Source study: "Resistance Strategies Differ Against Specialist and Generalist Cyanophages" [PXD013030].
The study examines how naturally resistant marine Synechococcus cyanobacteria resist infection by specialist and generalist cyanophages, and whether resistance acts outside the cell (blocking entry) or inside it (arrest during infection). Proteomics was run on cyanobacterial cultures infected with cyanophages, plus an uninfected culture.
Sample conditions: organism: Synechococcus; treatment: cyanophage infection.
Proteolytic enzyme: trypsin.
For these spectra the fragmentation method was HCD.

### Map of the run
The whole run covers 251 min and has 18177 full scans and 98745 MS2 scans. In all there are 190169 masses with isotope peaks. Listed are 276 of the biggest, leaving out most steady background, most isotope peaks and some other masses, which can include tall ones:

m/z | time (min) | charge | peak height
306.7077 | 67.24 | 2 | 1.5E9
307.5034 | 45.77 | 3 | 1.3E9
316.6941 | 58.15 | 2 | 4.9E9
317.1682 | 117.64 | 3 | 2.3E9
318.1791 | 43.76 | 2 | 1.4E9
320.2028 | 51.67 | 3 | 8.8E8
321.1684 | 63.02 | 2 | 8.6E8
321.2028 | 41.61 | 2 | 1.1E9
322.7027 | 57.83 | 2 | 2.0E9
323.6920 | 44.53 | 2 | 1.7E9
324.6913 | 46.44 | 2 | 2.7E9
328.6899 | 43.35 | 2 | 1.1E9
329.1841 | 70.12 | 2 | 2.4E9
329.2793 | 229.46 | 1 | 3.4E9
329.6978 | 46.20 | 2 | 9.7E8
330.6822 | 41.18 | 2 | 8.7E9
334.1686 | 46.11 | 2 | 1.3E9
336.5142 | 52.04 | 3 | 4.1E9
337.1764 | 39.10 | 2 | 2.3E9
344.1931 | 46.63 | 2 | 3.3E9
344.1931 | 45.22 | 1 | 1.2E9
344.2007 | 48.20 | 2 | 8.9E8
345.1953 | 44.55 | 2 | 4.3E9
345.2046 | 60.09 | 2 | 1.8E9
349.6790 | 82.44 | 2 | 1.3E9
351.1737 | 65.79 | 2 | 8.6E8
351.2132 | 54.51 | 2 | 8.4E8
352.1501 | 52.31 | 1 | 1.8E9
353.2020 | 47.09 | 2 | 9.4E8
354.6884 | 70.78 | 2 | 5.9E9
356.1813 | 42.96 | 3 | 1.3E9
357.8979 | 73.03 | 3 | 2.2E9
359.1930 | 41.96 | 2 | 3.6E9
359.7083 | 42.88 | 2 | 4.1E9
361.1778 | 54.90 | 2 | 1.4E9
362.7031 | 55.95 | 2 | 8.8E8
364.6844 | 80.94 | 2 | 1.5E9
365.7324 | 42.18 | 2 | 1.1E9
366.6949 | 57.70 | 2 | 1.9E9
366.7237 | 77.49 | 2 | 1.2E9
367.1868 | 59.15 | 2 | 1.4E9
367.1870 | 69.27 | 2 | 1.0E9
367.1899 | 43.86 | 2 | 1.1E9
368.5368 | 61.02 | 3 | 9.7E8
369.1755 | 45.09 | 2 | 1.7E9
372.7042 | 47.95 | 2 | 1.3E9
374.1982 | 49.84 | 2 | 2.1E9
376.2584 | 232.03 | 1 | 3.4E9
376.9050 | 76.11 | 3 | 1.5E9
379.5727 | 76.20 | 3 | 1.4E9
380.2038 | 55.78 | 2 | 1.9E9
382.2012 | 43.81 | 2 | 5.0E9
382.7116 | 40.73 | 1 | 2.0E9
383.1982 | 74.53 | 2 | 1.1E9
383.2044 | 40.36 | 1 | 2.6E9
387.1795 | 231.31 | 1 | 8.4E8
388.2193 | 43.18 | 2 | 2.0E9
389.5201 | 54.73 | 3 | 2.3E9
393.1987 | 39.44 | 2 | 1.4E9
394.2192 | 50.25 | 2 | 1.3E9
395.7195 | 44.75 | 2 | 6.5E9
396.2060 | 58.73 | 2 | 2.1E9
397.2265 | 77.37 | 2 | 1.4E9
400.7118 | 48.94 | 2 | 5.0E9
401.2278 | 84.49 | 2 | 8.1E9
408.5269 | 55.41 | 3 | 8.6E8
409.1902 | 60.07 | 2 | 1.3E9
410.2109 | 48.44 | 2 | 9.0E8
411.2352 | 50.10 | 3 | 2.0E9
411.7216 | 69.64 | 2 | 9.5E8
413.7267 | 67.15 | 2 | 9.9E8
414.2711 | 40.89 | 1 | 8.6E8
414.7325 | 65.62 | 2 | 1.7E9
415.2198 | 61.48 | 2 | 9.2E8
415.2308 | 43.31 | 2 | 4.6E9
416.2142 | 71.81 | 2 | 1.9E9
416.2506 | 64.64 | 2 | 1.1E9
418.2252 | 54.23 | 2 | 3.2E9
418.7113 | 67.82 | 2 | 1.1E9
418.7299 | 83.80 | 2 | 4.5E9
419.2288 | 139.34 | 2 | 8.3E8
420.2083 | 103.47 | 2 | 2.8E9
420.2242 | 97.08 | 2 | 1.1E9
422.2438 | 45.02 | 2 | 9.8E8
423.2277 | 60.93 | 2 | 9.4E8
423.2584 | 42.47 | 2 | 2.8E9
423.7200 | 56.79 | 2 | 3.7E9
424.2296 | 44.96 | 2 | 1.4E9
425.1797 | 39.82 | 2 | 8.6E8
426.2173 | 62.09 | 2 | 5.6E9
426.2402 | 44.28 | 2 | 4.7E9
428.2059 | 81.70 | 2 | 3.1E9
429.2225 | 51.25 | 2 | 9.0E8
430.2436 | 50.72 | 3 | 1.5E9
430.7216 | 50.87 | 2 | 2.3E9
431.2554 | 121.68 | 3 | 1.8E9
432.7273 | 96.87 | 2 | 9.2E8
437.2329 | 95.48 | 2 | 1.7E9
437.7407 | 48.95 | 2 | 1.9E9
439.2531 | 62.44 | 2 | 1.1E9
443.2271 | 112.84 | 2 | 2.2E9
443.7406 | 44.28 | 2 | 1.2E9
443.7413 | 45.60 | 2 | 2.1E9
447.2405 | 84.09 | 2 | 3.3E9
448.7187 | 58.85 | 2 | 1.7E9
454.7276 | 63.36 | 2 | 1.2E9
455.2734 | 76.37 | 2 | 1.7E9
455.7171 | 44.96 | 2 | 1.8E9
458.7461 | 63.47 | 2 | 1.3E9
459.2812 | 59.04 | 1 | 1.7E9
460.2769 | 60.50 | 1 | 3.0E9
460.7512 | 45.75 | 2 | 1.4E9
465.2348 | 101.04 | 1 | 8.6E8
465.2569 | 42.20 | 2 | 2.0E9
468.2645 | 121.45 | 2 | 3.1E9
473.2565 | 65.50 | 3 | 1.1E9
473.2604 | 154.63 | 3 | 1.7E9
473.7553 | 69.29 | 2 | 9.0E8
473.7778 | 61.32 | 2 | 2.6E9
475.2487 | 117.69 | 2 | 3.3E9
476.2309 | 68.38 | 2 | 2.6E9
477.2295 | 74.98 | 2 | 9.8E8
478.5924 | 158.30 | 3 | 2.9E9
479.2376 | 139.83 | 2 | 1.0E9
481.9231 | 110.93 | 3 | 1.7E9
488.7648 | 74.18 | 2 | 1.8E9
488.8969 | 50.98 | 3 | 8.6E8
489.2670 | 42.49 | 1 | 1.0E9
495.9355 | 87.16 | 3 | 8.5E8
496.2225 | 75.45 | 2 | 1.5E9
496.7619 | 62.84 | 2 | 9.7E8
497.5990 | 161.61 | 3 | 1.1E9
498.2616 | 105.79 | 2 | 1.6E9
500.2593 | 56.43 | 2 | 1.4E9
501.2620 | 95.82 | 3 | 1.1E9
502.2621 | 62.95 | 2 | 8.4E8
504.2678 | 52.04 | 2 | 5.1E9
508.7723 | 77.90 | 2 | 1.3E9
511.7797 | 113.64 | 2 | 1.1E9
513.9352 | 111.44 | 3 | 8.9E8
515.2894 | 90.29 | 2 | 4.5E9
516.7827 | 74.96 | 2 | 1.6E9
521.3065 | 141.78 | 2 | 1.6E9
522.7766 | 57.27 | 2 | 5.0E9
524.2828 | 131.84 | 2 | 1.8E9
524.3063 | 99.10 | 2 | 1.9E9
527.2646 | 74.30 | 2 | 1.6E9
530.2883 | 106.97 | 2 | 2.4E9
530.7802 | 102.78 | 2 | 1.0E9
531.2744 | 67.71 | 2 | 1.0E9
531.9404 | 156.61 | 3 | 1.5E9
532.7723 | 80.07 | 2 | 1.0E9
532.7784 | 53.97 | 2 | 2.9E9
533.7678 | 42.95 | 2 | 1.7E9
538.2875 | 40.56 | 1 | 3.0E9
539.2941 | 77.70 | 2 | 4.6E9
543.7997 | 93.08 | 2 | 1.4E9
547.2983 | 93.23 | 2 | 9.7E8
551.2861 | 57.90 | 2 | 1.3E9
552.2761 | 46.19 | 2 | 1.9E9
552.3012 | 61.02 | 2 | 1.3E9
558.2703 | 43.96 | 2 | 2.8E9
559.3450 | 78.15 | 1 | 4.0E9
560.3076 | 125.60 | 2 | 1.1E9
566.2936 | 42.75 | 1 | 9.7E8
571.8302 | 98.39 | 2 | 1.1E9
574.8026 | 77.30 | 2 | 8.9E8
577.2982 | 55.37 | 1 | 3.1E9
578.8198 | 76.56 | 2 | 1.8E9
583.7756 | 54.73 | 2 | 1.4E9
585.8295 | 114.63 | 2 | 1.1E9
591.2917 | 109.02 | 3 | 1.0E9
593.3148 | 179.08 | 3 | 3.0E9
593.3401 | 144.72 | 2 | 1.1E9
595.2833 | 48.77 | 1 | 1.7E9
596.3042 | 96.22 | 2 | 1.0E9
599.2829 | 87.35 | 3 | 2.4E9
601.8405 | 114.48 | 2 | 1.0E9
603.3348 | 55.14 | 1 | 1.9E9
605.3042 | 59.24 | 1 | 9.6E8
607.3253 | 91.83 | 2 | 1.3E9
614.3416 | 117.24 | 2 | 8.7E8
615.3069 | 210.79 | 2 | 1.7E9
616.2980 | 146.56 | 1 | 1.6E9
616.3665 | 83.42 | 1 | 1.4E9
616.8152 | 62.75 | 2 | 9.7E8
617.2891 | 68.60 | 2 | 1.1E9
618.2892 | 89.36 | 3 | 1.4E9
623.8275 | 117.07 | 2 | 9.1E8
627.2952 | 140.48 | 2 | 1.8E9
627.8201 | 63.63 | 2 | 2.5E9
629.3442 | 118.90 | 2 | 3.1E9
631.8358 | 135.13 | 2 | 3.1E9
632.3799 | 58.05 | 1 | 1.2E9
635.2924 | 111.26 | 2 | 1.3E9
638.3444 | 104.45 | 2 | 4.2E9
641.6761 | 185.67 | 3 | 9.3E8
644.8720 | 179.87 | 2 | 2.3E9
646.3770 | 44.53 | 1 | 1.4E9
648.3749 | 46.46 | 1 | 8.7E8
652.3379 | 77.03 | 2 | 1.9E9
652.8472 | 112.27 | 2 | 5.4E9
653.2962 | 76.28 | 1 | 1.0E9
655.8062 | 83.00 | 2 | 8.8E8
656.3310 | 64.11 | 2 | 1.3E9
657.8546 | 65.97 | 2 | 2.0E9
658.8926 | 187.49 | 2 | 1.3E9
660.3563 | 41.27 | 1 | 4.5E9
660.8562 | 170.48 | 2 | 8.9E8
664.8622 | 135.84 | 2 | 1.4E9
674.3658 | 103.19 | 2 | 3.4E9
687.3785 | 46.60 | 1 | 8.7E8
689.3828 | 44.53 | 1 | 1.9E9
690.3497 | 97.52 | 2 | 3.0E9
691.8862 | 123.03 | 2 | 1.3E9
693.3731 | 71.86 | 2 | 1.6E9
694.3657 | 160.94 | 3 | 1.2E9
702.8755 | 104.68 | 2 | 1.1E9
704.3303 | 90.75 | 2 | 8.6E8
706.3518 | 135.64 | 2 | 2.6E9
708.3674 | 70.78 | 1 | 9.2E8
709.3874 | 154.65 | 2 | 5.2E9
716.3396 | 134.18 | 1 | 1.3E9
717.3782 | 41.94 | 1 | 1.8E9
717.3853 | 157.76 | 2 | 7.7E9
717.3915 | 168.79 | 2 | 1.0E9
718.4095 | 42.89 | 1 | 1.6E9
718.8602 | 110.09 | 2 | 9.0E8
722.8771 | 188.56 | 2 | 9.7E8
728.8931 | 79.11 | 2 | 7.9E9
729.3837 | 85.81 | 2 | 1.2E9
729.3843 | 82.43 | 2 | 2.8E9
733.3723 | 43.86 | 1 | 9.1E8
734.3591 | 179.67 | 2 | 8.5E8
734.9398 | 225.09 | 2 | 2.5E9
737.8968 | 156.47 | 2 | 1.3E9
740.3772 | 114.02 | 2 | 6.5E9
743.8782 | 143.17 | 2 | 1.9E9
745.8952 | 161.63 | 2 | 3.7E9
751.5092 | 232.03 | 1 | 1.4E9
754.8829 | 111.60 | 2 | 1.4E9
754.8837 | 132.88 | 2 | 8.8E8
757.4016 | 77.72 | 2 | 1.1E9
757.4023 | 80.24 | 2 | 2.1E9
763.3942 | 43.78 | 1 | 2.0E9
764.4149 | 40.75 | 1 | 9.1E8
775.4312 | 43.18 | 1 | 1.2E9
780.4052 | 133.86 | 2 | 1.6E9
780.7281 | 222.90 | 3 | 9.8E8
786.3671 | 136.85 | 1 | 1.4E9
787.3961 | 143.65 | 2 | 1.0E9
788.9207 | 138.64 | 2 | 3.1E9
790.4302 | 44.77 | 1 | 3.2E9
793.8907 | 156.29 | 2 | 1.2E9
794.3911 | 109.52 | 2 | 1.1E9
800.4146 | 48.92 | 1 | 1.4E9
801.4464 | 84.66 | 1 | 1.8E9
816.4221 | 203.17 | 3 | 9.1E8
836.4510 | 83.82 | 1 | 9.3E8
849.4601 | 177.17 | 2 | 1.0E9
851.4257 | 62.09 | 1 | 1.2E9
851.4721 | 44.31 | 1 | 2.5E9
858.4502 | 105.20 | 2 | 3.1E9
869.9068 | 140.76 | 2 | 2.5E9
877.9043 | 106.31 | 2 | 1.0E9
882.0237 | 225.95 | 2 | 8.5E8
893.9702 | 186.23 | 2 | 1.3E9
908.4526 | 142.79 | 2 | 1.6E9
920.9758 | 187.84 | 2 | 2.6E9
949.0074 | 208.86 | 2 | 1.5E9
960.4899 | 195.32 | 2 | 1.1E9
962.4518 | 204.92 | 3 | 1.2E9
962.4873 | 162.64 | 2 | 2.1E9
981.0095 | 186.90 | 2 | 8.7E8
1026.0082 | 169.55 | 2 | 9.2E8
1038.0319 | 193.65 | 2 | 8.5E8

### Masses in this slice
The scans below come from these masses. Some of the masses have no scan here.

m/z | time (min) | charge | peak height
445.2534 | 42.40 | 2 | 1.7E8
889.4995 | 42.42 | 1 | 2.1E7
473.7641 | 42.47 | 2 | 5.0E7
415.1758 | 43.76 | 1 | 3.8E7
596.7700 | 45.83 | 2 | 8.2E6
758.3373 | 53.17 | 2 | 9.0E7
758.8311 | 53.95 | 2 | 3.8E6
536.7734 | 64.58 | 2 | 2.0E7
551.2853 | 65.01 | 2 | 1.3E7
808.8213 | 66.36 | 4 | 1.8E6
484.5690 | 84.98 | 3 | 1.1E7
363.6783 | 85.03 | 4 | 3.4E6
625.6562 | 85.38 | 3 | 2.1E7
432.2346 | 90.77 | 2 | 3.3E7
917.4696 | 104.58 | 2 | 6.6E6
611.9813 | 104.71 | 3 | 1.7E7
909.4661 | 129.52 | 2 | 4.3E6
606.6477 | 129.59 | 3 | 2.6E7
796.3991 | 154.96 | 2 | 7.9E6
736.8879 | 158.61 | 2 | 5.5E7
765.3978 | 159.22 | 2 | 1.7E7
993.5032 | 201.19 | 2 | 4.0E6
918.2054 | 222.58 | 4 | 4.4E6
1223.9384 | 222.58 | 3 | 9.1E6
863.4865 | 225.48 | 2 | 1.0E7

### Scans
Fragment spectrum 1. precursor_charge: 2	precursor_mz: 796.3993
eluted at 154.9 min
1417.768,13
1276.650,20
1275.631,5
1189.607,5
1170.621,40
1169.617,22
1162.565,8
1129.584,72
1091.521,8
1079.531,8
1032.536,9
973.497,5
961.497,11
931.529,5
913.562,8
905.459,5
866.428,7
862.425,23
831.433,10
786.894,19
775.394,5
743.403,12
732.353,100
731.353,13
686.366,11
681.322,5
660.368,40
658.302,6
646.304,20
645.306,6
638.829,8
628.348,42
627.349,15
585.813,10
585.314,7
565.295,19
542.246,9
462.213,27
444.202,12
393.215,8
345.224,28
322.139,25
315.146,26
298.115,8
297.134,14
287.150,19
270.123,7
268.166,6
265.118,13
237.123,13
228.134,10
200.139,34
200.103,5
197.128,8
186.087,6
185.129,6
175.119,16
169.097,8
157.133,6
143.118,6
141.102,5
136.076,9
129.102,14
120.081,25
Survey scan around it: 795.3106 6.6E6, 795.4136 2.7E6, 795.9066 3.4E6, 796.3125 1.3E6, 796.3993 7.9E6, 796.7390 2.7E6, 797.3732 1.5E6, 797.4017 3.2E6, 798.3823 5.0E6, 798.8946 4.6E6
Marked peaks: 120.081 (imm(F)); 175.119 (y1); 268.166 (int. PAV); 287.150 (a2); 297.134 (b2-H2O); 298.115 (b2-NH3); 315.146 (b2); 444.202 (b3-H2O); 462.213 (b3); 542.246 (b4-NH3); 565.295 (y11^2+); 638.829 (y12^2+); 660.368 (y6); 775.394 (y7); 786.894 (p-H2O^2+); 862.425 (y8); 961.497 (y9); 1032.536 (y10); 1129.584 (y11); 1276.650 (y12)
Putative peptide: QWFPAVSDPTVTSR with an M+1 precursor, 99%

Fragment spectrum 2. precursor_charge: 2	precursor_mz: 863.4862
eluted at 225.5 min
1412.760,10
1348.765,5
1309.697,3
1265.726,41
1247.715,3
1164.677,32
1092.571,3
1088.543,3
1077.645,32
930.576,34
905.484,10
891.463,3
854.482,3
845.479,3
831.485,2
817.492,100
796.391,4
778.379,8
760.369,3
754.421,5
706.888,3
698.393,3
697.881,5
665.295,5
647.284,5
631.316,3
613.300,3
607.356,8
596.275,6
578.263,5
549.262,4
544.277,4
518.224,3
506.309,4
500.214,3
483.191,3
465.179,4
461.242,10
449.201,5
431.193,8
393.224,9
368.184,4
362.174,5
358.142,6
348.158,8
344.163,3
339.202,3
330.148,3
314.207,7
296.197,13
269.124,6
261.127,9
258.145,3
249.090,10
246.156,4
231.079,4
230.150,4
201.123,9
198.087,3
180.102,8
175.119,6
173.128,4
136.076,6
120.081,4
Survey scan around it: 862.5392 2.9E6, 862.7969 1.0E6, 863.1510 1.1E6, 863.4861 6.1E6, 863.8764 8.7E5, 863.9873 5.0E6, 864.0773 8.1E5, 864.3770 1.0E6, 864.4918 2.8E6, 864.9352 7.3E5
Marked peaks: 120.081 (imm(F)); 173.128 (a2); 175.119 (y1); 201.123 (b2); 231.079 (int. M(ox)T-H2O); 246.156 (y2); 249.090 (int. M(ox)T); 261.127 (int. IM(ox)); 296.197 (b3-H2O); 314.207 (b3); 330.148 (int. SIM(ox)-H2O); 344.163 (int. IM(ox)T-H2O); 348.158 (int. SIM(ox)); 362.174 (int. IM(ox)T); 393.224 (y3); 461.242 (b4); 483.191 (int. M(ox)TSF); 506.309 (y4); 544.277 (b5-H2O); 607.356 (y5); 631.316 (b6-H2O); 697.881 (y12-H2O^2+); 706.888 (y12^2+); 754.421 (y13-H2O^2+); 778.379 (b7-H2O); 796.391 (b7); 817.492 (y7); 831.485 (p-CH4SO^2+); 845.479 (b8-CH4SO); 854.482 (p-H2O^2+); 891.463 (b8-H2O); 930.576 (y8); 1077.645 (y9); 1164.677 (y10); 1247.715 (y11-H2O); 1265.726 (y11); 1348.765 (y12-CH4SO); 1412.760 (y12)
Putative peptide: ISIM(ox)TSFLPITLFAR, 99%

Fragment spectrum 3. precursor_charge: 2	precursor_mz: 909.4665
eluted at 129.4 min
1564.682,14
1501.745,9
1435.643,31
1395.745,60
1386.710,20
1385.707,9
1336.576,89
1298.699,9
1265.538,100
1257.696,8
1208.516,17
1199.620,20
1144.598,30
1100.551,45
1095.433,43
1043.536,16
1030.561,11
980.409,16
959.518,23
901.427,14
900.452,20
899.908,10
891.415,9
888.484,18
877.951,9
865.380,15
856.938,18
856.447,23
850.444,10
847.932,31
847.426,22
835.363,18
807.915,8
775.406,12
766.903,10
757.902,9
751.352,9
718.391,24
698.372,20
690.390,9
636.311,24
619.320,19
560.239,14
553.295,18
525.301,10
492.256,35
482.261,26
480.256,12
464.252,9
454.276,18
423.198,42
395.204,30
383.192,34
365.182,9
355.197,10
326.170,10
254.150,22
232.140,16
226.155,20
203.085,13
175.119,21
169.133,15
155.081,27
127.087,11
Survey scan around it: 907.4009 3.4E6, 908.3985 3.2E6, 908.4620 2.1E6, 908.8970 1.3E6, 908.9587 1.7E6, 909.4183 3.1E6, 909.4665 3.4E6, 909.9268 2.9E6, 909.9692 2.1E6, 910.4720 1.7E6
Marked peaks: 175.119 (y1); 423.198 (b4); 619.320 (b6); 690.390 (a7); 698.372 (y13^2+); 718.391 (b7); 757.902 (y14-H2O^2+); 766.903 (y14^2+); 775.406 (b8); 1043.536 (y9); 1100.551 (y10); 1199.620 (y11); 1298.699 (y12); 1395.745 (y13)
Putative peptide: LGDHPVVGPVGMQELNR, 90%
Looks chimeric with: GPVEVAGLDDNDGSPYGR (2+), giving 155.081 (b2); 232.140 (y2); 254.150 (b3); 383.192 (b4); 395.204 (y3); 482.261 (b5); 492.256 (y4); 553.295 (b6); 636.311 (y6); 865.380 (y8); 980.409 (y9); 1095.433 (y10); 1208.516 (y11); 1265.538 (y12); 1336.576 (y13); 1435.643 (y14); 1564.682 (y15)

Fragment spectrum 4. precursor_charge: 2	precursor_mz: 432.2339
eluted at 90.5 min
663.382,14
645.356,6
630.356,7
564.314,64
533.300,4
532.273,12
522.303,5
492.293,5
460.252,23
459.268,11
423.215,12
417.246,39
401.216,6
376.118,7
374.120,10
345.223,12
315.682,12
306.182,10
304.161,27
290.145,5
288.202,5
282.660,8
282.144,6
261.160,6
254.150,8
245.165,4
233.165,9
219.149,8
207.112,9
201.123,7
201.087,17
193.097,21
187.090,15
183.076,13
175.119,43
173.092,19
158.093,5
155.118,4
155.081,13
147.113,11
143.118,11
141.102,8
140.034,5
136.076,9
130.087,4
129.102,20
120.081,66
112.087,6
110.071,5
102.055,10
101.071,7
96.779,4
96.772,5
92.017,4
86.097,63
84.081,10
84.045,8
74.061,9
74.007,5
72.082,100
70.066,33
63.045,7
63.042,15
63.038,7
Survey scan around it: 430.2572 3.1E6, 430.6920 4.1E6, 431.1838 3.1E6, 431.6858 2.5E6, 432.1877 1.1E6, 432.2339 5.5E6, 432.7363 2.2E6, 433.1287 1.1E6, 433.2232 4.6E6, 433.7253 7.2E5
Marked peaks: 72.082 (imm(V)); 84.045 (imm(E-H2O)); 86.097 (imm(L/I)); 102.055 (a1); 112.087 (imm(R-NH3)); 120.081 (imm(F)); 158.093 (y1-NH3); 173.092 (a2); 175.119 (y1); 183.076 (b2-H2O); 201.087 (b2); 233.165 (int. FI-CO); 261.160 (int. FI); 282.144 (b3-H2O); 282.660 (y4^2+); 304.161 (y2); 417.246 (y3); 564.314 (y4); 663.382 (y5)
Putative peptide: EAVFIER, 99%

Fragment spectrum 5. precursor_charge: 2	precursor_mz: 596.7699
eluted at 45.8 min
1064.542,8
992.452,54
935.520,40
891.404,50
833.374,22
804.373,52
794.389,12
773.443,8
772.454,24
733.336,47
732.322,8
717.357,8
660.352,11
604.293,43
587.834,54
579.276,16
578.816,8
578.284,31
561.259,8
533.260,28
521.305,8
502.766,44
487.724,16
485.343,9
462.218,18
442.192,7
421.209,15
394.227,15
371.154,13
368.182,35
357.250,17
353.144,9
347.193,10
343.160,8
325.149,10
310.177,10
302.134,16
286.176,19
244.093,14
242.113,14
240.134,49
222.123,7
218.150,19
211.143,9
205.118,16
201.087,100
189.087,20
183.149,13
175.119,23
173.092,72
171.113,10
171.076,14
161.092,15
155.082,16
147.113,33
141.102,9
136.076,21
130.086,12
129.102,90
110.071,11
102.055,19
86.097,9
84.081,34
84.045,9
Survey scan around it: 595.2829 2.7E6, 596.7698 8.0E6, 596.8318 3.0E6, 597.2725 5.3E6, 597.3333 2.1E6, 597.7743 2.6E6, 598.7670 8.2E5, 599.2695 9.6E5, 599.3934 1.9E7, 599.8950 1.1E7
Marked peaks: 84.045 (imm(E-H2O)); 84.081 (imm(K-NH3)); 102.055 (imm(E)); 129.102 (y1-H2O); 130.086 (y1-NH3); 147.113 (y1); 161.092 (int. TS-CO); 171.076 (int. TS-H2O); 173.092 (a2); 189.087 (int. TS); 201.087 (b2); 218.150 (y2); 302.134 (b3); 343.160 (int. AEAA); 347.193 (y3); 371.154 (b4-H2O); 442.192 (b5-H2O); 462.218 (y4); 487.724 (y10-H2O^2+); 533.260 (y5); 604.293 (y6); 733.336 (y7); 804.373 (y8); 891.404 (y9); 992.452 (y10)
Putative peptide: AETSAEAADEAK, 99%
Looks chimeric with: EKYGTEKPLK (2+), giving 357.250 (y3); 421.209 (b3); 485.343 (y4); 579.276 (b5); 772.454 (y7); 935.520 (y8)

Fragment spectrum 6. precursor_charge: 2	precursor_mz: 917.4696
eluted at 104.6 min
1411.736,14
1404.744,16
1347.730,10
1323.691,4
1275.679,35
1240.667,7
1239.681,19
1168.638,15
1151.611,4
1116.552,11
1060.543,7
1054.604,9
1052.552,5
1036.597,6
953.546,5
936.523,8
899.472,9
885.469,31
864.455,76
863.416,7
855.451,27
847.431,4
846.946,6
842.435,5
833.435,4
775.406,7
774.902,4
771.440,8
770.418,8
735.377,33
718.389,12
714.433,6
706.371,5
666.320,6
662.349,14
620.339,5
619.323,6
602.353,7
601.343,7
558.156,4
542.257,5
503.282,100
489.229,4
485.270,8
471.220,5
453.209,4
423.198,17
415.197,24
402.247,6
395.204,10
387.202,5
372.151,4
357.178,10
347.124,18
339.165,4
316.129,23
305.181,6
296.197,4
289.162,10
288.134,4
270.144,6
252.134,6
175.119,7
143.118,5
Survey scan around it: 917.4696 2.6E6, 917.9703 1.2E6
Relative to scan 3, this peptide measures about 16.01 Da heavier. Shared peaks include that scan's b4, b6, b7, b8 and y1. Shifted by that mass, divided by the ion's charge: that scan's y10 to 1116.552, y13 to 1411.736, y13^2+ to 706.371, y14^2+ to 774.902.
Marked peaks: 143.118 (a2); 175.119 (y1); 289.162 (y2); 395.204 (a4); 402.247 (y3); 423.198 (b4); 619.323 (b6); 706.371 (y13^2+); 718.389 (b7); 774.902 (y14^2+); 775.406 (b8); 885.469 (p-CH4SO^2+); 1052.552 (y10-CH4SO); 1116.552 (y10); 1151.611 (y11-CH4SO); 1347.730 (y13-CH4SO); 1411.736 (y13)
Putative peptide: LGDHPVVGPVGM(ox)QELNR, 90%

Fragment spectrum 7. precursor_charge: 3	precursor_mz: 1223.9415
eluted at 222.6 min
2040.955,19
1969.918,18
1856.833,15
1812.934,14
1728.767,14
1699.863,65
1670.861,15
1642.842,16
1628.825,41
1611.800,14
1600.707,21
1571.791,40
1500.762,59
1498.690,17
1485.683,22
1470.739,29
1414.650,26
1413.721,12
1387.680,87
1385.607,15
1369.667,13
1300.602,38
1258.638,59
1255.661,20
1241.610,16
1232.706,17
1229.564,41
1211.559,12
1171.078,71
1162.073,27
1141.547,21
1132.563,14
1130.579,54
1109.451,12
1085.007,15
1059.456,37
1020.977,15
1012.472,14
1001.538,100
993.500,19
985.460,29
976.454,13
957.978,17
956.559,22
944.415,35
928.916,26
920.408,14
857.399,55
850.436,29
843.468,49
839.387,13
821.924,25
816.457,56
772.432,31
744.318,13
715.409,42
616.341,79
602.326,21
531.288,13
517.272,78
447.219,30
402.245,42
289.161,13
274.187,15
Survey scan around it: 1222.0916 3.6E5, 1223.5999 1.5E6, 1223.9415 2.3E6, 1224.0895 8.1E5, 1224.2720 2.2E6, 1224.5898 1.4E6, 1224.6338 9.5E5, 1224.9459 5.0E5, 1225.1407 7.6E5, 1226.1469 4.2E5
Marked peaks: 274.187 (y2); 402.245 (y3); 517.272 (y4); 616.341 (y5); 715.409 (y6); 744.318 (b6); 816.457 (y7); 839.387 (b7-H2O); 850.436 (y15^2+); 857.399 (b7); 920.408 (b17-NH3^2+); 928.916 (b17^2+); 976.454 (b18-H2O^2+); 985.460 (b18^2+); 1001.538 (y9); 1012.472 (b19-NH3^2+); 1020.977 (b19^2+); 1059.456 (b9); 1085.007 (b20^2+); 1130.579 (y10); 1141.547 (b21^2+); 1211.559 (b11-H2O); 1229.564 (b11); 1241.610 (y11-NH3); 1258.638 (y11); 1300.602 (b12); 1369.667 (y12-H2O); 1387.680 (y12); 1414.650 (b13); 1485.683 (b14); 1500.762 (y13); 1600.707 (b15); 1611.800 (y14-NH3); 1628.825 (y14); 1699.863 (y15); 1728.767 (b16); 1812.934 (y16); 1856.833 (b17); 1969.918 (b18); 2040.955 (b19)
Putative peptide: EEAEREISN(deam)GIANADQQLAQLEQEGQTVVDQVR with an M+1 precursor, 90%

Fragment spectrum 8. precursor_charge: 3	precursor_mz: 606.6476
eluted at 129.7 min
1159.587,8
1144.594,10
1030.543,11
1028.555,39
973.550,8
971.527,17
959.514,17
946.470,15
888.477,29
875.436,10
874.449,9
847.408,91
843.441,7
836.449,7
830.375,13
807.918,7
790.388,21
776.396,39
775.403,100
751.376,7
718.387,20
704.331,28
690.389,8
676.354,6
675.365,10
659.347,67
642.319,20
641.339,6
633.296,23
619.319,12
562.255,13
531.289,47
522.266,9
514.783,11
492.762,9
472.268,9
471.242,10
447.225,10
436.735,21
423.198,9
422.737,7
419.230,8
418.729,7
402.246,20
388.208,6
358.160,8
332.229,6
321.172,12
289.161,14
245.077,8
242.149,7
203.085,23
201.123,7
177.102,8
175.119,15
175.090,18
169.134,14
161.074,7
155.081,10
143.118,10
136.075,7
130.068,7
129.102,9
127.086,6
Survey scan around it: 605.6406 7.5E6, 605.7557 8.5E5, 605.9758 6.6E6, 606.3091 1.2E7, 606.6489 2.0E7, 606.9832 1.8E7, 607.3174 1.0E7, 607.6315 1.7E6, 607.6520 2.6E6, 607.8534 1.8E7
The same neutral mass as scan 3, at another charge and at about the same time. Recurring here: that scan's b4, b6, b7, b8 and y1.
Marked peaks: 127.086 (int. GP-CO); 143.118 (a2); 155.081 (int. GP); 175.119 (y1); 289.161 (y2); 321.172 (y5-H2O^2+); 388.208 (b8^2+); 402.246 (y3); 423.198 (b4); 436.735 (b9^2+); 514.783 (b11^2+); 522.266 (y9^2+); 531.289 (y4); 619.319 (b6); 641.339 (y5-H2O); 642.319 (y5-NH3); 659.347 (y5); 690.389 (a7); 718.387 (b7); 775.403 (b8); 790.388 (y6); 830.375 (y7-NH3); 847.408 (y7); 946.470 (y8); 971.527 (b10); 1028.555 (b11); 1159.587 (b12)
Putative peptide: LGDHPVVGPVGMQELNR, 99%

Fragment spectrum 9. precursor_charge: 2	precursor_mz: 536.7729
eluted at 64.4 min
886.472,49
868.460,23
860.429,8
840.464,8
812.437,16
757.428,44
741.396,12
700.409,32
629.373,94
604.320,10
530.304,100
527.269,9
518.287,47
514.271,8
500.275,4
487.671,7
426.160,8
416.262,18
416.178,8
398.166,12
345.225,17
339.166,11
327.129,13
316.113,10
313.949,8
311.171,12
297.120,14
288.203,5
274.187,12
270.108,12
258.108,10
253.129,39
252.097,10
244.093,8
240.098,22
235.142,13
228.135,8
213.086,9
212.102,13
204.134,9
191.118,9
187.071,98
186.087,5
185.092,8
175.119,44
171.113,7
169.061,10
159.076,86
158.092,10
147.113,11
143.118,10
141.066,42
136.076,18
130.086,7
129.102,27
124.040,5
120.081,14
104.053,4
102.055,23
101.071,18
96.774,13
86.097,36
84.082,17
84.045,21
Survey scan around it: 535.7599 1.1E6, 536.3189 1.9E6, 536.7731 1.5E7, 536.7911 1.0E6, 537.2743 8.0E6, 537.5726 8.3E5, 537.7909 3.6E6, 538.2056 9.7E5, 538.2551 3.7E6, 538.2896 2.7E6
Marked peaks: 84.045 (imm(E-H2O)); 102.055 (imm(E)); 143.118 (int. AV-CO); 158.092 (y1-NH3); 159.076 (a2); 169.061 (b2-H2O); 171.113 (int. AV); 175.119 (y1); 186.087 (int. NA); 187.071 (b2); 228.135 (int. GAV); 240.098 (int. T(fo)GA-H2O); 258.108 (int. T(fo)GA); 274.187 (y2); 316.113 (b3); 345.225 (y3); 416.262 (y4); 426.160 (b5-H2O); 530.304 (y5); 629.373 (y6); 700.409 (y7); 757.428 (y8); 868.460 (y9-H2O); 886.472 (y9)
Putative peptide: GET(fo)GAVNAAVR, 90%

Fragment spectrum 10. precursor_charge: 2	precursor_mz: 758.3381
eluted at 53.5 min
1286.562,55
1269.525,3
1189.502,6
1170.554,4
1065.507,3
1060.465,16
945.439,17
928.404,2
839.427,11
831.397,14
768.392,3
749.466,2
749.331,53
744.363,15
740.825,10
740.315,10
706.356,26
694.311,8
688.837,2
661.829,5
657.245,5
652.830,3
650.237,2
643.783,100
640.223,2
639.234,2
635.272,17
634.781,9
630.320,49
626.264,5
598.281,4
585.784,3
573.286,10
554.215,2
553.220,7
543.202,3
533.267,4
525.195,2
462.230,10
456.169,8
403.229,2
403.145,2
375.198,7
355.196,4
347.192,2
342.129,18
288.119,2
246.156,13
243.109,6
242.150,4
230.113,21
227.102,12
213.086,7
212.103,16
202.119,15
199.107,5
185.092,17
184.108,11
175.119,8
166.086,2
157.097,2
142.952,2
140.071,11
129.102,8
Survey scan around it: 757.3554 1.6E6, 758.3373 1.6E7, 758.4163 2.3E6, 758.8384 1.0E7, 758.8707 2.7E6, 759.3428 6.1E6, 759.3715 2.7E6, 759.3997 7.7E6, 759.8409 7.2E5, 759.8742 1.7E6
Marked peaks: 175.119 (y1); 199.107 (int. TP); 202.119 (a2); 212.103 (b2-H2O); 213.086 (b2-NH3); 227.102 (int. PE); 230.113 (b2); 246.156 (y2); 288.119 (int. ASE); 342.129 (int. PED); 375.198 (y3); 456.169 (int. PEDN); 462.230 (y4); 533.267 (y5); 543.202 (int. PEDNS); 553.220 (b5-H2O); 630.320 (y6); 634.781 (y12-H2O^2+); 635.272 (y12-NH3^2+); 643.783 (y12^2+); 657.245 (int. PEDNSN); 694.311 (y13^2+); 744.363 (y7); 749.331 (p-H2O^2+); 831.397 (y8); 928.404 (y9-NH3); 945.439 (y9); 1060.465 (y10); 1189.502 (y11); 1269.525 (y12-NH3); 1286.562 (y12)
Putative peptide: QTPEDNSNPASEAR, 99%

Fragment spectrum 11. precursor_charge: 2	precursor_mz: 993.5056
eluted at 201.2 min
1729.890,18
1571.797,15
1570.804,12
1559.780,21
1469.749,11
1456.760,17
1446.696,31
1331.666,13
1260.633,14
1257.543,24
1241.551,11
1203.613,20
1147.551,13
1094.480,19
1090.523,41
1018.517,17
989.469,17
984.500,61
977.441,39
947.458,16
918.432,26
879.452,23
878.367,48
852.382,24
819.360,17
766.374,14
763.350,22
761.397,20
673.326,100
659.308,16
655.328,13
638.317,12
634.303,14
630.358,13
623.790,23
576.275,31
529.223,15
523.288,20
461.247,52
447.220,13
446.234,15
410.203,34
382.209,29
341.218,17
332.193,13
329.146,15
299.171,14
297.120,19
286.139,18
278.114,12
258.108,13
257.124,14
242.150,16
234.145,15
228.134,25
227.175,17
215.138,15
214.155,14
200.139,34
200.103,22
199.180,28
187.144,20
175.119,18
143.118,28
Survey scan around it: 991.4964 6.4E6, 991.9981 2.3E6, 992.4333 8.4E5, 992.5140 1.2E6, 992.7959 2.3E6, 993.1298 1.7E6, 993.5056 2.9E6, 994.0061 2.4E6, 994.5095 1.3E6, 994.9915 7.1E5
Marked peaks: 234.145 (y2); 257.124 (b2); 297.120 (b3-NH3); 299.171 (int. QGL); 410.203 (b4-NH3); 523.288 (b5-NH3); 634.303 (y6); 638.317 (b6-NH3); 763.350 (y7); 766.374 (b7-NH3); 878.367 (y8); 879.452 (b8-NH3); 977.441 (y9); 984.500 (p-H2O^2+); 1090.523 (y10); 1203.613 (y11); 1331.666 (y12); 1446.696 (y13); 1559.780 (y14); 1729.890 (y16)
Putative peptide: QQGLLDQLLVDEGDEVSK, 99%

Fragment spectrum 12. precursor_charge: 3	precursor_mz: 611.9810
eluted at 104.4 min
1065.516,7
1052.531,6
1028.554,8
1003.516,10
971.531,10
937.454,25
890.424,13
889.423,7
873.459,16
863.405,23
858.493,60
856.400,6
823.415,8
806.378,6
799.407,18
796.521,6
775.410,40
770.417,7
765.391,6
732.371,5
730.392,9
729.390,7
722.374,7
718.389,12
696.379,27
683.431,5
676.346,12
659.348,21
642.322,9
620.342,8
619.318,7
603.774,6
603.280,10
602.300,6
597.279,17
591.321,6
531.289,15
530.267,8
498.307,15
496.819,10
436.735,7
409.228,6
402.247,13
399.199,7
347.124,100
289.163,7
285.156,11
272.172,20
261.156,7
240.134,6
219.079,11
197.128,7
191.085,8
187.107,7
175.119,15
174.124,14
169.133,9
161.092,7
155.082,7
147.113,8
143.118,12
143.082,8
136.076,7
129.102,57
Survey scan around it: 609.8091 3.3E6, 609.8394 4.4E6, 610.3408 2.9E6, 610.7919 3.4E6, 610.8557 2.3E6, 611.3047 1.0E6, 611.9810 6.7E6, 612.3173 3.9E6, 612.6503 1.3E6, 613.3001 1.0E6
Same neutral mass as scan 6, in a different charge state and at about the same time. Recurring here: that scan's b6, b7, b8, y1, y2 and y3.
Marked peaks: 143.118 (a2); 175.119 (y1); 289.163 (y2); 402.247 (y3); 436.735 (b9^2+); 530.267 (y9^2+); 531.289 (y4); 591.321 (a6); 619.318 (b6); 642.322 (y5-NH3); 659.348 (y5); 718.389 (b7); 775.410 (b8); 799.407 (y7-CH4SO); 806.378 (y6); 823.415 (y15-H2O^2+); 863.405 (y7); 971.531 (b10); 1028.554 (b11)
Putative peptide: LGDHPVVGPVGM(ox)QELNR, 99%

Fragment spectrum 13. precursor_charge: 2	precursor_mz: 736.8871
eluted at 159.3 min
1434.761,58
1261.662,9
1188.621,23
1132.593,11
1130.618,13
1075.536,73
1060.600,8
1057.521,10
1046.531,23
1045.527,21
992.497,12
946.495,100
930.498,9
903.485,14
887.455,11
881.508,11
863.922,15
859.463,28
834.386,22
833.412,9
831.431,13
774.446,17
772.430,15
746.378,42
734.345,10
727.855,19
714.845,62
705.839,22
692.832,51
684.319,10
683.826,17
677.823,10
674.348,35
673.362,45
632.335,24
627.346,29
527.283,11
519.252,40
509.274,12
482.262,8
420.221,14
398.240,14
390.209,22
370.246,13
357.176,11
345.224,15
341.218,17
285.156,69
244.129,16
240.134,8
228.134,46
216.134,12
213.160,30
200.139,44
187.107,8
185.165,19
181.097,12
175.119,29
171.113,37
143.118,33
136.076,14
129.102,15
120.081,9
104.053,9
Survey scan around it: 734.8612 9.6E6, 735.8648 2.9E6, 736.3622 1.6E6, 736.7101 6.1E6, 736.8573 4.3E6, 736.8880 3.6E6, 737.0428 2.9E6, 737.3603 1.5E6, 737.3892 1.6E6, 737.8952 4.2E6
Marked peaks: 143.118 (a2); 171.113 (b2); 175.119 (y1); 285.156 (b3); 341.218 (int. LNL); 357.176 (int. NLE); 370.246 (a4); 390.209 (y3); 398.240 (b4); 509.274 (b5-H2O); 519.252 (y4); 527.283 (b5); 632.335 (y5); 746.378 (y6); 859.463 (y7); 946.495 (y8); 1057.521 (y9-H2O); 1075.536 (y9); 1188.621 (y10)
Putative peptide: GLNLESLNIETNR, 99%

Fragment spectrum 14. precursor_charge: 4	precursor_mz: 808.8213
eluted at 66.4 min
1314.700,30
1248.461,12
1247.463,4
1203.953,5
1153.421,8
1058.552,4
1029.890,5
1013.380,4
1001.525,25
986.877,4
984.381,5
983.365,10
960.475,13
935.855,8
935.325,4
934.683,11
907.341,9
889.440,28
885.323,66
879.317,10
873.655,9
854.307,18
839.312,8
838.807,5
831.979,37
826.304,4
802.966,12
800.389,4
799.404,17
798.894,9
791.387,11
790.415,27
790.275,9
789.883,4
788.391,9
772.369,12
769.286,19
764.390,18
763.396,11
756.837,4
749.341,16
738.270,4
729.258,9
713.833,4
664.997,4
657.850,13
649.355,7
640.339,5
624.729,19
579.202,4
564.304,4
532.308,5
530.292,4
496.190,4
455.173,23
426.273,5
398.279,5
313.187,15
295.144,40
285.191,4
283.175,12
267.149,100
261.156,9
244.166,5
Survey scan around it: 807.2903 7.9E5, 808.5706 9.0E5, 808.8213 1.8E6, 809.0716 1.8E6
Marked peaks: none made
Putative peptide: no confident match

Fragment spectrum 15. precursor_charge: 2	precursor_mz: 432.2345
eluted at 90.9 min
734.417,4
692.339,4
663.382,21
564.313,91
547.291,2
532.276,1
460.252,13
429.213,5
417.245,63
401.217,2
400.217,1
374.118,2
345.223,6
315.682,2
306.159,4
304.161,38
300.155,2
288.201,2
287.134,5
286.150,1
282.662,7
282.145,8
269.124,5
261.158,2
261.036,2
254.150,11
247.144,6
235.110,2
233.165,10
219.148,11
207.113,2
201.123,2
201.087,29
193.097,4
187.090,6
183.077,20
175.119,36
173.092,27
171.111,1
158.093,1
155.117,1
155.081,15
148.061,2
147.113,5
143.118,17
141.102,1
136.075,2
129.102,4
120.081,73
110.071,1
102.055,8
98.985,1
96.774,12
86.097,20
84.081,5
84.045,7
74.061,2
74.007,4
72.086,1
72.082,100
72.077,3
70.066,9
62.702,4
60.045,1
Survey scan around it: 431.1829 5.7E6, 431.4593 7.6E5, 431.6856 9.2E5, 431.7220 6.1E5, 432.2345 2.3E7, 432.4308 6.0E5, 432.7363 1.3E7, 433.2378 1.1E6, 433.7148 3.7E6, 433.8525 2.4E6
The same precursor as scan 4 and at about the same time. Shared peaks include that scan's b2, y1, y2, y3, y4, y4^2+ and y5.
Marked peaks: 72.082 (imm(V)); 84.045 (imm(E-H2O)); 86.097 (imm(L/I)); 102.055 (a1); 120.081 (imm(F)); 143.118 (int. AV-CO); 158.093 (y1-NH3); 171.111 (int. AV); 173.092 (a2); 175.119 (y1); 183.077 (b2-H2O); 201.087 (b2); 219.148 (int. VF-CO); 233.165 (int. FI-CO); 247.144 (int. VF); 261.158 (int. FI); 282.145 (b3-H2O); 282.662 (y4^2+); 286.150 (y2-H2O); 287.134 (y2-NH3); 300.155 (b3); 304.161 (y2); 400.217 (y3-NH3); 417.245 (y3); 429.213 (b4-H2O); 547.291 (y4-NH3); 564.313 (y4); 663.382 (y5); 734.417 (y6)
Putative peptide: EAVFIER, 99%

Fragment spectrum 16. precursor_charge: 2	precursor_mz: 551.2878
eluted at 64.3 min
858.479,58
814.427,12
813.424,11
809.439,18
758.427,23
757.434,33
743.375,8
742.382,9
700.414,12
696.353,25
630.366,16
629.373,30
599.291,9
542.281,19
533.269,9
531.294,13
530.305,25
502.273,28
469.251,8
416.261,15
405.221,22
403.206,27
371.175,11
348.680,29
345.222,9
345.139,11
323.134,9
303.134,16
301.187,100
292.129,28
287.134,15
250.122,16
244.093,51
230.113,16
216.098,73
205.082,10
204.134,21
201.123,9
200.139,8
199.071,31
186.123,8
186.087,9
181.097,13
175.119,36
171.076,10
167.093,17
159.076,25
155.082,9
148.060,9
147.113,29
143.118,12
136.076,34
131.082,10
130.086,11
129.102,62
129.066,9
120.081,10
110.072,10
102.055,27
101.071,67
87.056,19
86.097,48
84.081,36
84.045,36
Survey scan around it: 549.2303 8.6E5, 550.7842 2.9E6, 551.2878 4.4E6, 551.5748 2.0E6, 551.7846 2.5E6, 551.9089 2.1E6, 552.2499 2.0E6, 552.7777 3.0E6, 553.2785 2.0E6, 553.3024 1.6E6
Relative to scan 9, this peptide measures about 29.03 Da heavier. Shared peaks include scan 9's y1, y3, y4, y5, y6, y7 and y8. Shifted by that mass: that scan's b3 to 345.139.
Marked peaks: 84.045 (imm(E-H2O)); 87.056 (a1); 102.055 (imm(E)); 175.119 (y1); 216.098 (a2); 230.113 (int. TGA); 244.093 (b2); 345.139 (b3); 345.222 (y3); 416.261 (y4); 530.305 (y5); 542.281 (p-H2O^2+); 629.373 (y6); 700.414 (y7); 757.434 (y8); 858.479 (y9)
Putative peptide: (cam)-GETGAVNAAVR, 60%; GE(cam)TGAVNAAVR, 15%
These differ only in where the modification sits.

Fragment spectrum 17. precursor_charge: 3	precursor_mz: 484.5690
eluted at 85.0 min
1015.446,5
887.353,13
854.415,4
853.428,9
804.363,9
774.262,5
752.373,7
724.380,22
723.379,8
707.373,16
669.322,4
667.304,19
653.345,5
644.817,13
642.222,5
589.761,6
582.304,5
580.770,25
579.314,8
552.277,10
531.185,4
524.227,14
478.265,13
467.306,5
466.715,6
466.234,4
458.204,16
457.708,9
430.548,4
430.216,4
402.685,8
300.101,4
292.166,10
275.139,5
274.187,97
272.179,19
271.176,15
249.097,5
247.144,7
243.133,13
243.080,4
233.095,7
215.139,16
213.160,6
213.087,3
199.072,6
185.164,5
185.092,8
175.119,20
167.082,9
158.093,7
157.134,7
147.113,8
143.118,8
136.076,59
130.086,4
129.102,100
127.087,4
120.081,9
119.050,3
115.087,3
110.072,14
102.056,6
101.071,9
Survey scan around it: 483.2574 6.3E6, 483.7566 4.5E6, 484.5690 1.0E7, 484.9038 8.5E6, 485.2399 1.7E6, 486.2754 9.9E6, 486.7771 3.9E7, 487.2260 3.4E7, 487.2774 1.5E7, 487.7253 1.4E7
Marked peaks: 101.071 (imm(Q)); 110.072 (imm(H)); 136.076 (imm(Y)); 158.093 (y1-NH3); 175.119 (y1); 274.187 (y2); 275.139 (b2-NH3); 292.166 (b2); 402.685 (y6^2+); 430.216 (y10^3+); 430.548 (y10^3+ iso1); 457.708 (y7-H2O^2+); 458.204 (y7-NH3^2+); 466.715 (y7^2+); 524.227 (y8^2+); 531.185 (int. HDYD); 552.277 (y4); 580.770 (y9^2+); 589.761 (b9^2+); 644.817 (y10^2+); 667.304 (y5); 804.363 (y6)
Putative peptide: YKIDQHDYDVR, 99%

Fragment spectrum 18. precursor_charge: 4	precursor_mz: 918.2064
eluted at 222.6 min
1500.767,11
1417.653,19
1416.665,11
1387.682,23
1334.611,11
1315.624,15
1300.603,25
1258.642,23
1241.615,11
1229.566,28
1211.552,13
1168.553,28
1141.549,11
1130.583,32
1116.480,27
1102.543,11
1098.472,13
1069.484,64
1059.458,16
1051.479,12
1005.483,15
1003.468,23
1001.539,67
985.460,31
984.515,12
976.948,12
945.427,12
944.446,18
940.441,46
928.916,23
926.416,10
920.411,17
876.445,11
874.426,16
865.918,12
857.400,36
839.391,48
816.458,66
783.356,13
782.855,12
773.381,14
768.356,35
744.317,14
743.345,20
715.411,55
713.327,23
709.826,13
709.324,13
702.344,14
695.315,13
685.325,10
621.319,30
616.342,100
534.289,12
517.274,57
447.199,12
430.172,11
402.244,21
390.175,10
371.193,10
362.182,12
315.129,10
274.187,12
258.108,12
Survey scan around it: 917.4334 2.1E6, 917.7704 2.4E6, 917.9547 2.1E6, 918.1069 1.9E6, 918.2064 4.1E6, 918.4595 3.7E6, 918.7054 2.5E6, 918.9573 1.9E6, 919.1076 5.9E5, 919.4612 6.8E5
Marked peaks: 258.108 (int. EQ); 274.187 (y2); 315.129 (int. ADQ); 371.193 (int. QLE); 402.244 (y3); 517.274 (y4); 616.342 (y5); 715.411 (y6); 743.345 (b14^2+); 744.317 (b6); 816.458 (y7); 839.391 (b7-H2O); 857.400 (b7); 920.411 (b17-NH3^2+); 926.416 (b8-H2O); 928.916 (b17^2+); 976.948 (b18-NH3^2+); 984.515 (y9-NH3); 985.460 (b18^2+); 1001.539 (y9); 1059.458 (b9); 1098.472 (b10-H2O); 1116.480 (b10); 1130.583 (y10); 1141.549 (b21^2+); 1211.552 (b11-H2O); 1229.566 (b11); 1241.615 (y11-NH3); 1258.642 (y11); 1300.603 (b12); 1334.611 (b24^2+); 1387.682 (y12); 1500.767 (y13)
Putative peptide: EEAEREISN(deam)GIANADQQLAQLEQEGQTVVDQVR with an M+1 precursor, 90%

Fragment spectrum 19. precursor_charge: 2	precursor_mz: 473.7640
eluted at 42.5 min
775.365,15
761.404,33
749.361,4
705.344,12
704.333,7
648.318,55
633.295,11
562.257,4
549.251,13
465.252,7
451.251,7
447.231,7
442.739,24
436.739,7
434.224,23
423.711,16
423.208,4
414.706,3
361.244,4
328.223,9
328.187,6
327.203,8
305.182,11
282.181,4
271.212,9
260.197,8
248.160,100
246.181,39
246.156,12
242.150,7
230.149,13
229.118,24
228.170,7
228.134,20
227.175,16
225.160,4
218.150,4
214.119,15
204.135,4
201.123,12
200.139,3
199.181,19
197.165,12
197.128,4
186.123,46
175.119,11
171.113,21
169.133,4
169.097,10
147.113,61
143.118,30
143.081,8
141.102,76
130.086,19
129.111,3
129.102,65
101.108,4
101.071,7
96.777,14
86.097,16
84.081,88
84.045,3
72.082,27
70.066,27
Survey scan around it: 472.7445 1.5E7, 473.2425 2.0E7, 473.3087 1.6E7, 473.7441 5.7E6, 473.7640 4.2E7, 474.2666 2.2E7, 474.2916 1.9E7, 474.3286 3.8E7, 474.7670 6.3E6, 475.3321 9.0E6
Marked peaks: 72.082 (imm(V)); 84.045 (imm(E-H2O)); 84.081 (imm(K-NH3)); 86.097 (imm(L/I)); 101.108 (imm(K)); 129.102 (y1-H2O); 130.086 (y1-NH3); 147.113 (y1); 186.123 (b1); 200.139 (y2-H2O); 201.123 (y2-NH3); 218.150 (y2); 271.212 (a2); 282.181 (b2-NH3); 305.182 (y3); 328.187 (int. IVD); 434.224 (y4); 465.252 (p-NH3^2+); 549.251 (y5); 648.318 (y6); 761.404 (y7)
Putative peptide: (cam)-KIVDESAK, 80%; K(cam)IVDESAK, 10%
These differ only in where the modification sits.

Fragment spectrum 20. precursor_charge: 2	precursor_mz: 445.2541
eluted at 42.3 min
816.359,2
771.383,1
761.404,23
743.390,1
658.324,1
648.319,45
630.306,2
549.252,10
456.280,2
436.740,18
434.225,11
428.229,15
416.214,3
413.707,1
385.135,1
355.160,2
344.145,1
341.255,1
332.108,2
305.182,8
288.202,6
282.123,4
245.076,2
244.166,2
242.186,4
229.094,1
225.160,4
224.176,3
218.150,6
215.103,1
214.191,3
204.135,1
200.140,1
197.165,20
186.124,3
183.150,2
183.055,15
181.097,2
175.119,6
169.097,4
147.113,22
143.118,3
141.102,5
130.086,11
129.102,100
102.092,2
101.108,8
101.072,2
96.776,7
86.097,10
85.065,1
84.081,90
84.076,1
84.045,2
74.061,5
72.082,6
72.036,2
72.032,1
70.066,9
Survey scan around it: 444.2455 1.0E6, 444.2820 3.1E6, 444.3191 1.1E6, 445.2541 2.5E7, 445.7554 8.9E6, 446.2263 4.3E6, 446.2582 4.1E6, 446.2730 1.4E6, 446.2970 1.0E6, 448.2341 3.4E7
Marked peaks: 72.082 (imm(V)); 84.045 (imm(E-H2O)); 84.081 (imm(K-NH3)); 86.097 (imm(L/I)); 101.108 (a1); 129.102 (y1-H2O); 130.086 (y1-NH3); 147.113 (y1); 200.140 (y2-H2O); 214.191 (a2); 218.150 (y2); 224.176 (b2-H2O); 225.160 (b2-NH3); 242.186 (b2); 305.182 (y3); 332.108 (int. DES); 341.255 (b3); 344.145 (int. VDE); 416.214 (y4-H2O); 434.225 (y4); 436.740 (p-NH3^2+); 456.280 (b4); 549.252 (y5); 630.306 (y6-H2O); 648.319 (y6); 743.390 (b7); 761.404 (y7)
Putative peptide: KIVDESAK, 99%

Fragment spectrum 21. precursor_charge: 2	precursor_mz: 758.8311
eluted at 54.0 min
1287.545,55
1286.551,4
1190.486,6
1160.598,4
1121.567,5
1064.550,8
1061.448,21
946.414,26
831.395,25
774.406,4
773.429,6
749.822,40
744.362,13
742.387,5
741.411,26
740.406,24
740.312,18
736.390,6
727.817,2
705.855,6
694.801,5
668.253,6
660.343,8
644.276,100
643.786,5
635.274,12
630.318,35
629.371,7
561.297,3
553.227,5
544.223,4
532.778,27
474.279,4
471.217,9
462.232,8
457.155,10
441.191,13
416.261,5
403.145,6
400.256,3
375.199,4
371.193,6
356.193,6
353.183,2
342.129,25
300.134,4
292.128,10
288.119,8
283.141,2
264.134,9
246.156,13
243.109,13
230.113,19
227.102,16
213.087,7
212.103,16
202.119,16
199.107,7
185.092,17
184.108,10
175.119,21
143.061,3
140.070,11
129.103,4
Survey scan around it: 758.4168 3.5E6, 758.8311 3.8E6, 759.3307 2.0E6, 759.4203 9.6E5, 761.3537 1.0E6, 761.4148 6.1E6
Against scan 10, the neutral mass is about 0.99 Da heavier. The peaks in common include scan 10's b2, y1, y2, y3, y4, y6, y7 and y8. Shifted by that mass, divided by the ion's charge: scan 10's y9 to 946.414, y10 to 1061.448, y11 to 1190.486, y12 to 1287.545, y12^2+ to 644.276.
Marked peaks: 175.119 (y1); 199.107 (int. TP); 202.119 (a2); 212.103 (b2-H2O); 213.087 (b2-NH3); 227.102 (int. PE); 230.113 (b2); 246.156 (y2); 283.141 (int. NPA); 288.119 (int. ASE); 342.129 (int. PED); 375.199 (y3); 457.155 (int. PEDN(deam)); 462.232 (y4); 553.227 (b5-H2O); 630.318 (y6); 635.274 (y12-H2O^2+); 644.276 (y12^2+); 668.253 (b6-H2O); 694.801 (y13^2+); 744.362 (y7); 749.822 (p-H2O^2+); 831.395 (y8); 946.414 (y9); 1061.448 (y10); 1190.486 (y11); 1287.545 (y12)
Putative peptide: QTPEDN(deam)SNPASEAR, 99%

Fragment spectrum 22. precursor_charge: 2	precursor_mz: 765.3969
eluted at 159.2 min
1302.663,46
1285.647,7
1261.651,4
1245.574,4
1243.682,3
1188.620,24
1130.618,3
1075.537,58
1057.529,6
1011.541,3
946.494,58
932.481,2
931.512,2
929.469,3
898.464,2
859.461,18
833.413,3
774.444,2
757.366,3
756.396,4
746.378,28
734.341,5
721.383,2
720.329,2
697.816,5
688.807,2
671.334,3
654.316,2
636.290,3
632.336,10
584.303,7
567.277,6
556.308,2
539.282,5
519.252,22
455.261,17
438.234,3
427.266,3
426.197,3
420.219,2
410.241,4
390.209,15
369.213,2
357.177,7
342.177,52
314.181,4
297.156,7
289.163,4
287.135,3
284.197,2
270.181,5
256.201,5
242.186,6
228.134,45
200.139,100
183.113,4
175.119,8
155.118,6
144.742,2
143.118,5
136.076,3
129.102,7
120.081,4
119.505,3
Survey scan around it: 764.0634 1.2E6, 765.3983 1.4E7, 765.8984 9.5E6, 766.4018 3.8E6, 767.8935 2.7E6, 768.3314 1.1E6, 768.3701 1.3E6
Against scan 13, this peptide measures about 57.02 Da heavier. Recurring here: that scan's y3, y4, y5, y6, y7, y8, y9 and y10. Shifted by that mass: that scan's b2 to 228.134, b3 to 342.177, b4 to 455.261, b5 to 584.303.
Marked peaks: 175.119 (y1); 200.139 (a2); 228.134 (b2); 289.163 (y2); 314.181 (a3); 342.177 (b3); 357.177 (int. NLE); 390.209 (y3); 427.266 (a4); 438.234 (b4-NH3); 455.261 (b4); 519.252 (y4); 556.308 (a5); 567.277 (b5-NH3); 584.303 (b5); 632.336 (y5); 671.334 (b6); 746.378 (y6); 756.396 (p-H2O^2+); 859.461 (y7); 898.464 (b8); 929.469 (y8-NH3); 946.494 (y8); 1011.541 (b9); 1057.529 (y9-H2O); 1075.537 (y9); 1188.620 (y10); 1285.647 (y11-NH3); 1302.663 (y11)
Putative peptide: (cam)-GLNLESLNIETNR, 55%

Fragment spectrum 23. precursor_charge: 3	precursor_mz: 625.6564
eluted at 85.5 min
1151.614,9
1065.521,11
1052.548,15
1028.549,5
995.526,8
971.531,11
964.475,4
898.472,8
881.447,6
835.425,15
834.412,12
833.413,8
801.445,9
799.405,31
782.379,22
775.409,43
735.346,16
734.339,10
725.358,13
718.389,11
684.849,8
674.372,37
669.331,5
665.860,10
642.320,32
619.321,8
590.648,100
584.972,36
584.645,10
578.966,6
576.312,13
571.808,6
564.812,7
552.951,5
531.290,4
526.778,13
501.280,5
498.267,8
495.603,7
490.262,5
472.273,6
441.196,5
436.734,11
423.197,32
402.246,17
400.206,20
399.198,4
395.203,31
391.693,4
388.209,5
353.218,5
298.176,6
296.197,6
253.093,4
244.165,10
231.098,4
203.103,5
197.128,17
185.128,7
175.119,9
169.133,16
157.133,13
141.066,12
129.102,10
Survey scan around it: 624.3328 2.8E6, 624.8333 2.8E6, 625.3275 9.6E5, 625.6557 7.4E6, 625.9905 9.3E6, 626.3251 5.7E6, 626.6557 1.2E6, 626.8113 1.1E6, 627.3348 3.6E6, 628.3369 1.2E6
Marked peaks: none made
Putative peptide: none found

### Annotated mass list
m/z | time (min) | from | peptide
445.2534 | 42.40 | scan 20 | KIVDESAK
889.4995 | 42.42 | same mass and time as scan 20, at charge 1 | KIVDESAK
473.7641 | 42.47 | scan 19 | (cam)-KIVDESAK (site uncertain)
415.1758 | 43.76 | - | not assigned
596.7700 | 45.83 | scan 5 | AETSAEAADEAK
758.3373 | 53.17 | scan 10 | QTPEDNSNPASEAR
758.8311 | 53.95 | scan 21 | QTPEDN(deam)SNPASEAR
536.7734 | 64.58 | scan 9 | GET(fo)GAVNAAVR
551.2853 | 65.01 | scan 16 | (cam)-GETGAVNAAVR (uncertain)
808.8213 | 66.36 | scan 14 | not assigned
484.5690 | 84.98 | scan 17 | YKIDQHDYDVR
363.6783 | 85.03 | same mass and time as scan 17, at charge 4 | YKIDQHDYDVR
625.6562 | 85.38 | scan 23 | not assigned
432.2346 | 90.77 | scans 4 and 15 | EAVFIER
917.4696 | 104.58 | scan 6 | LGDHPVVGPVGM(ox)QELNR
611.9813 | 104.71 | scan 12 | LGDHPVVGPVGM(ox)QELNR
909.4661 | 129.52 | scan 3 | LGDHPVVGPVGMQELNR
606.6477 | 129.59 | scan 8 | LGDHPVVGPVGMQELNR
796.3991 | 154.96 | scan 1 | QWFPAVSDPTVTSR with an M+1 precursor
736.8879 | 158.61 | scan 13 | GLNLESLNIETNR
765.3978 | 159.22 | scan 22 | (cam)-GLNLESLNIETNR (uncertain)
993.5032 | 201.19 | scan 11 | QQGLLDQLLVDEGDEVSK
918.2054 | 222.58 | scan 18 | EEAEREISN(deam)GIANADQQLAQLEQEGQTVVDQVR with an M+1 precursor
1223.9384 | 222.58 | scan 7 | EEAEREISN(deam)GIANADQQLAQLEQEGQTVVDQVR with an M+1 precursor
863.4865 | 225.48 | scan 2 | ISIM(ox)TSFLPITLFAR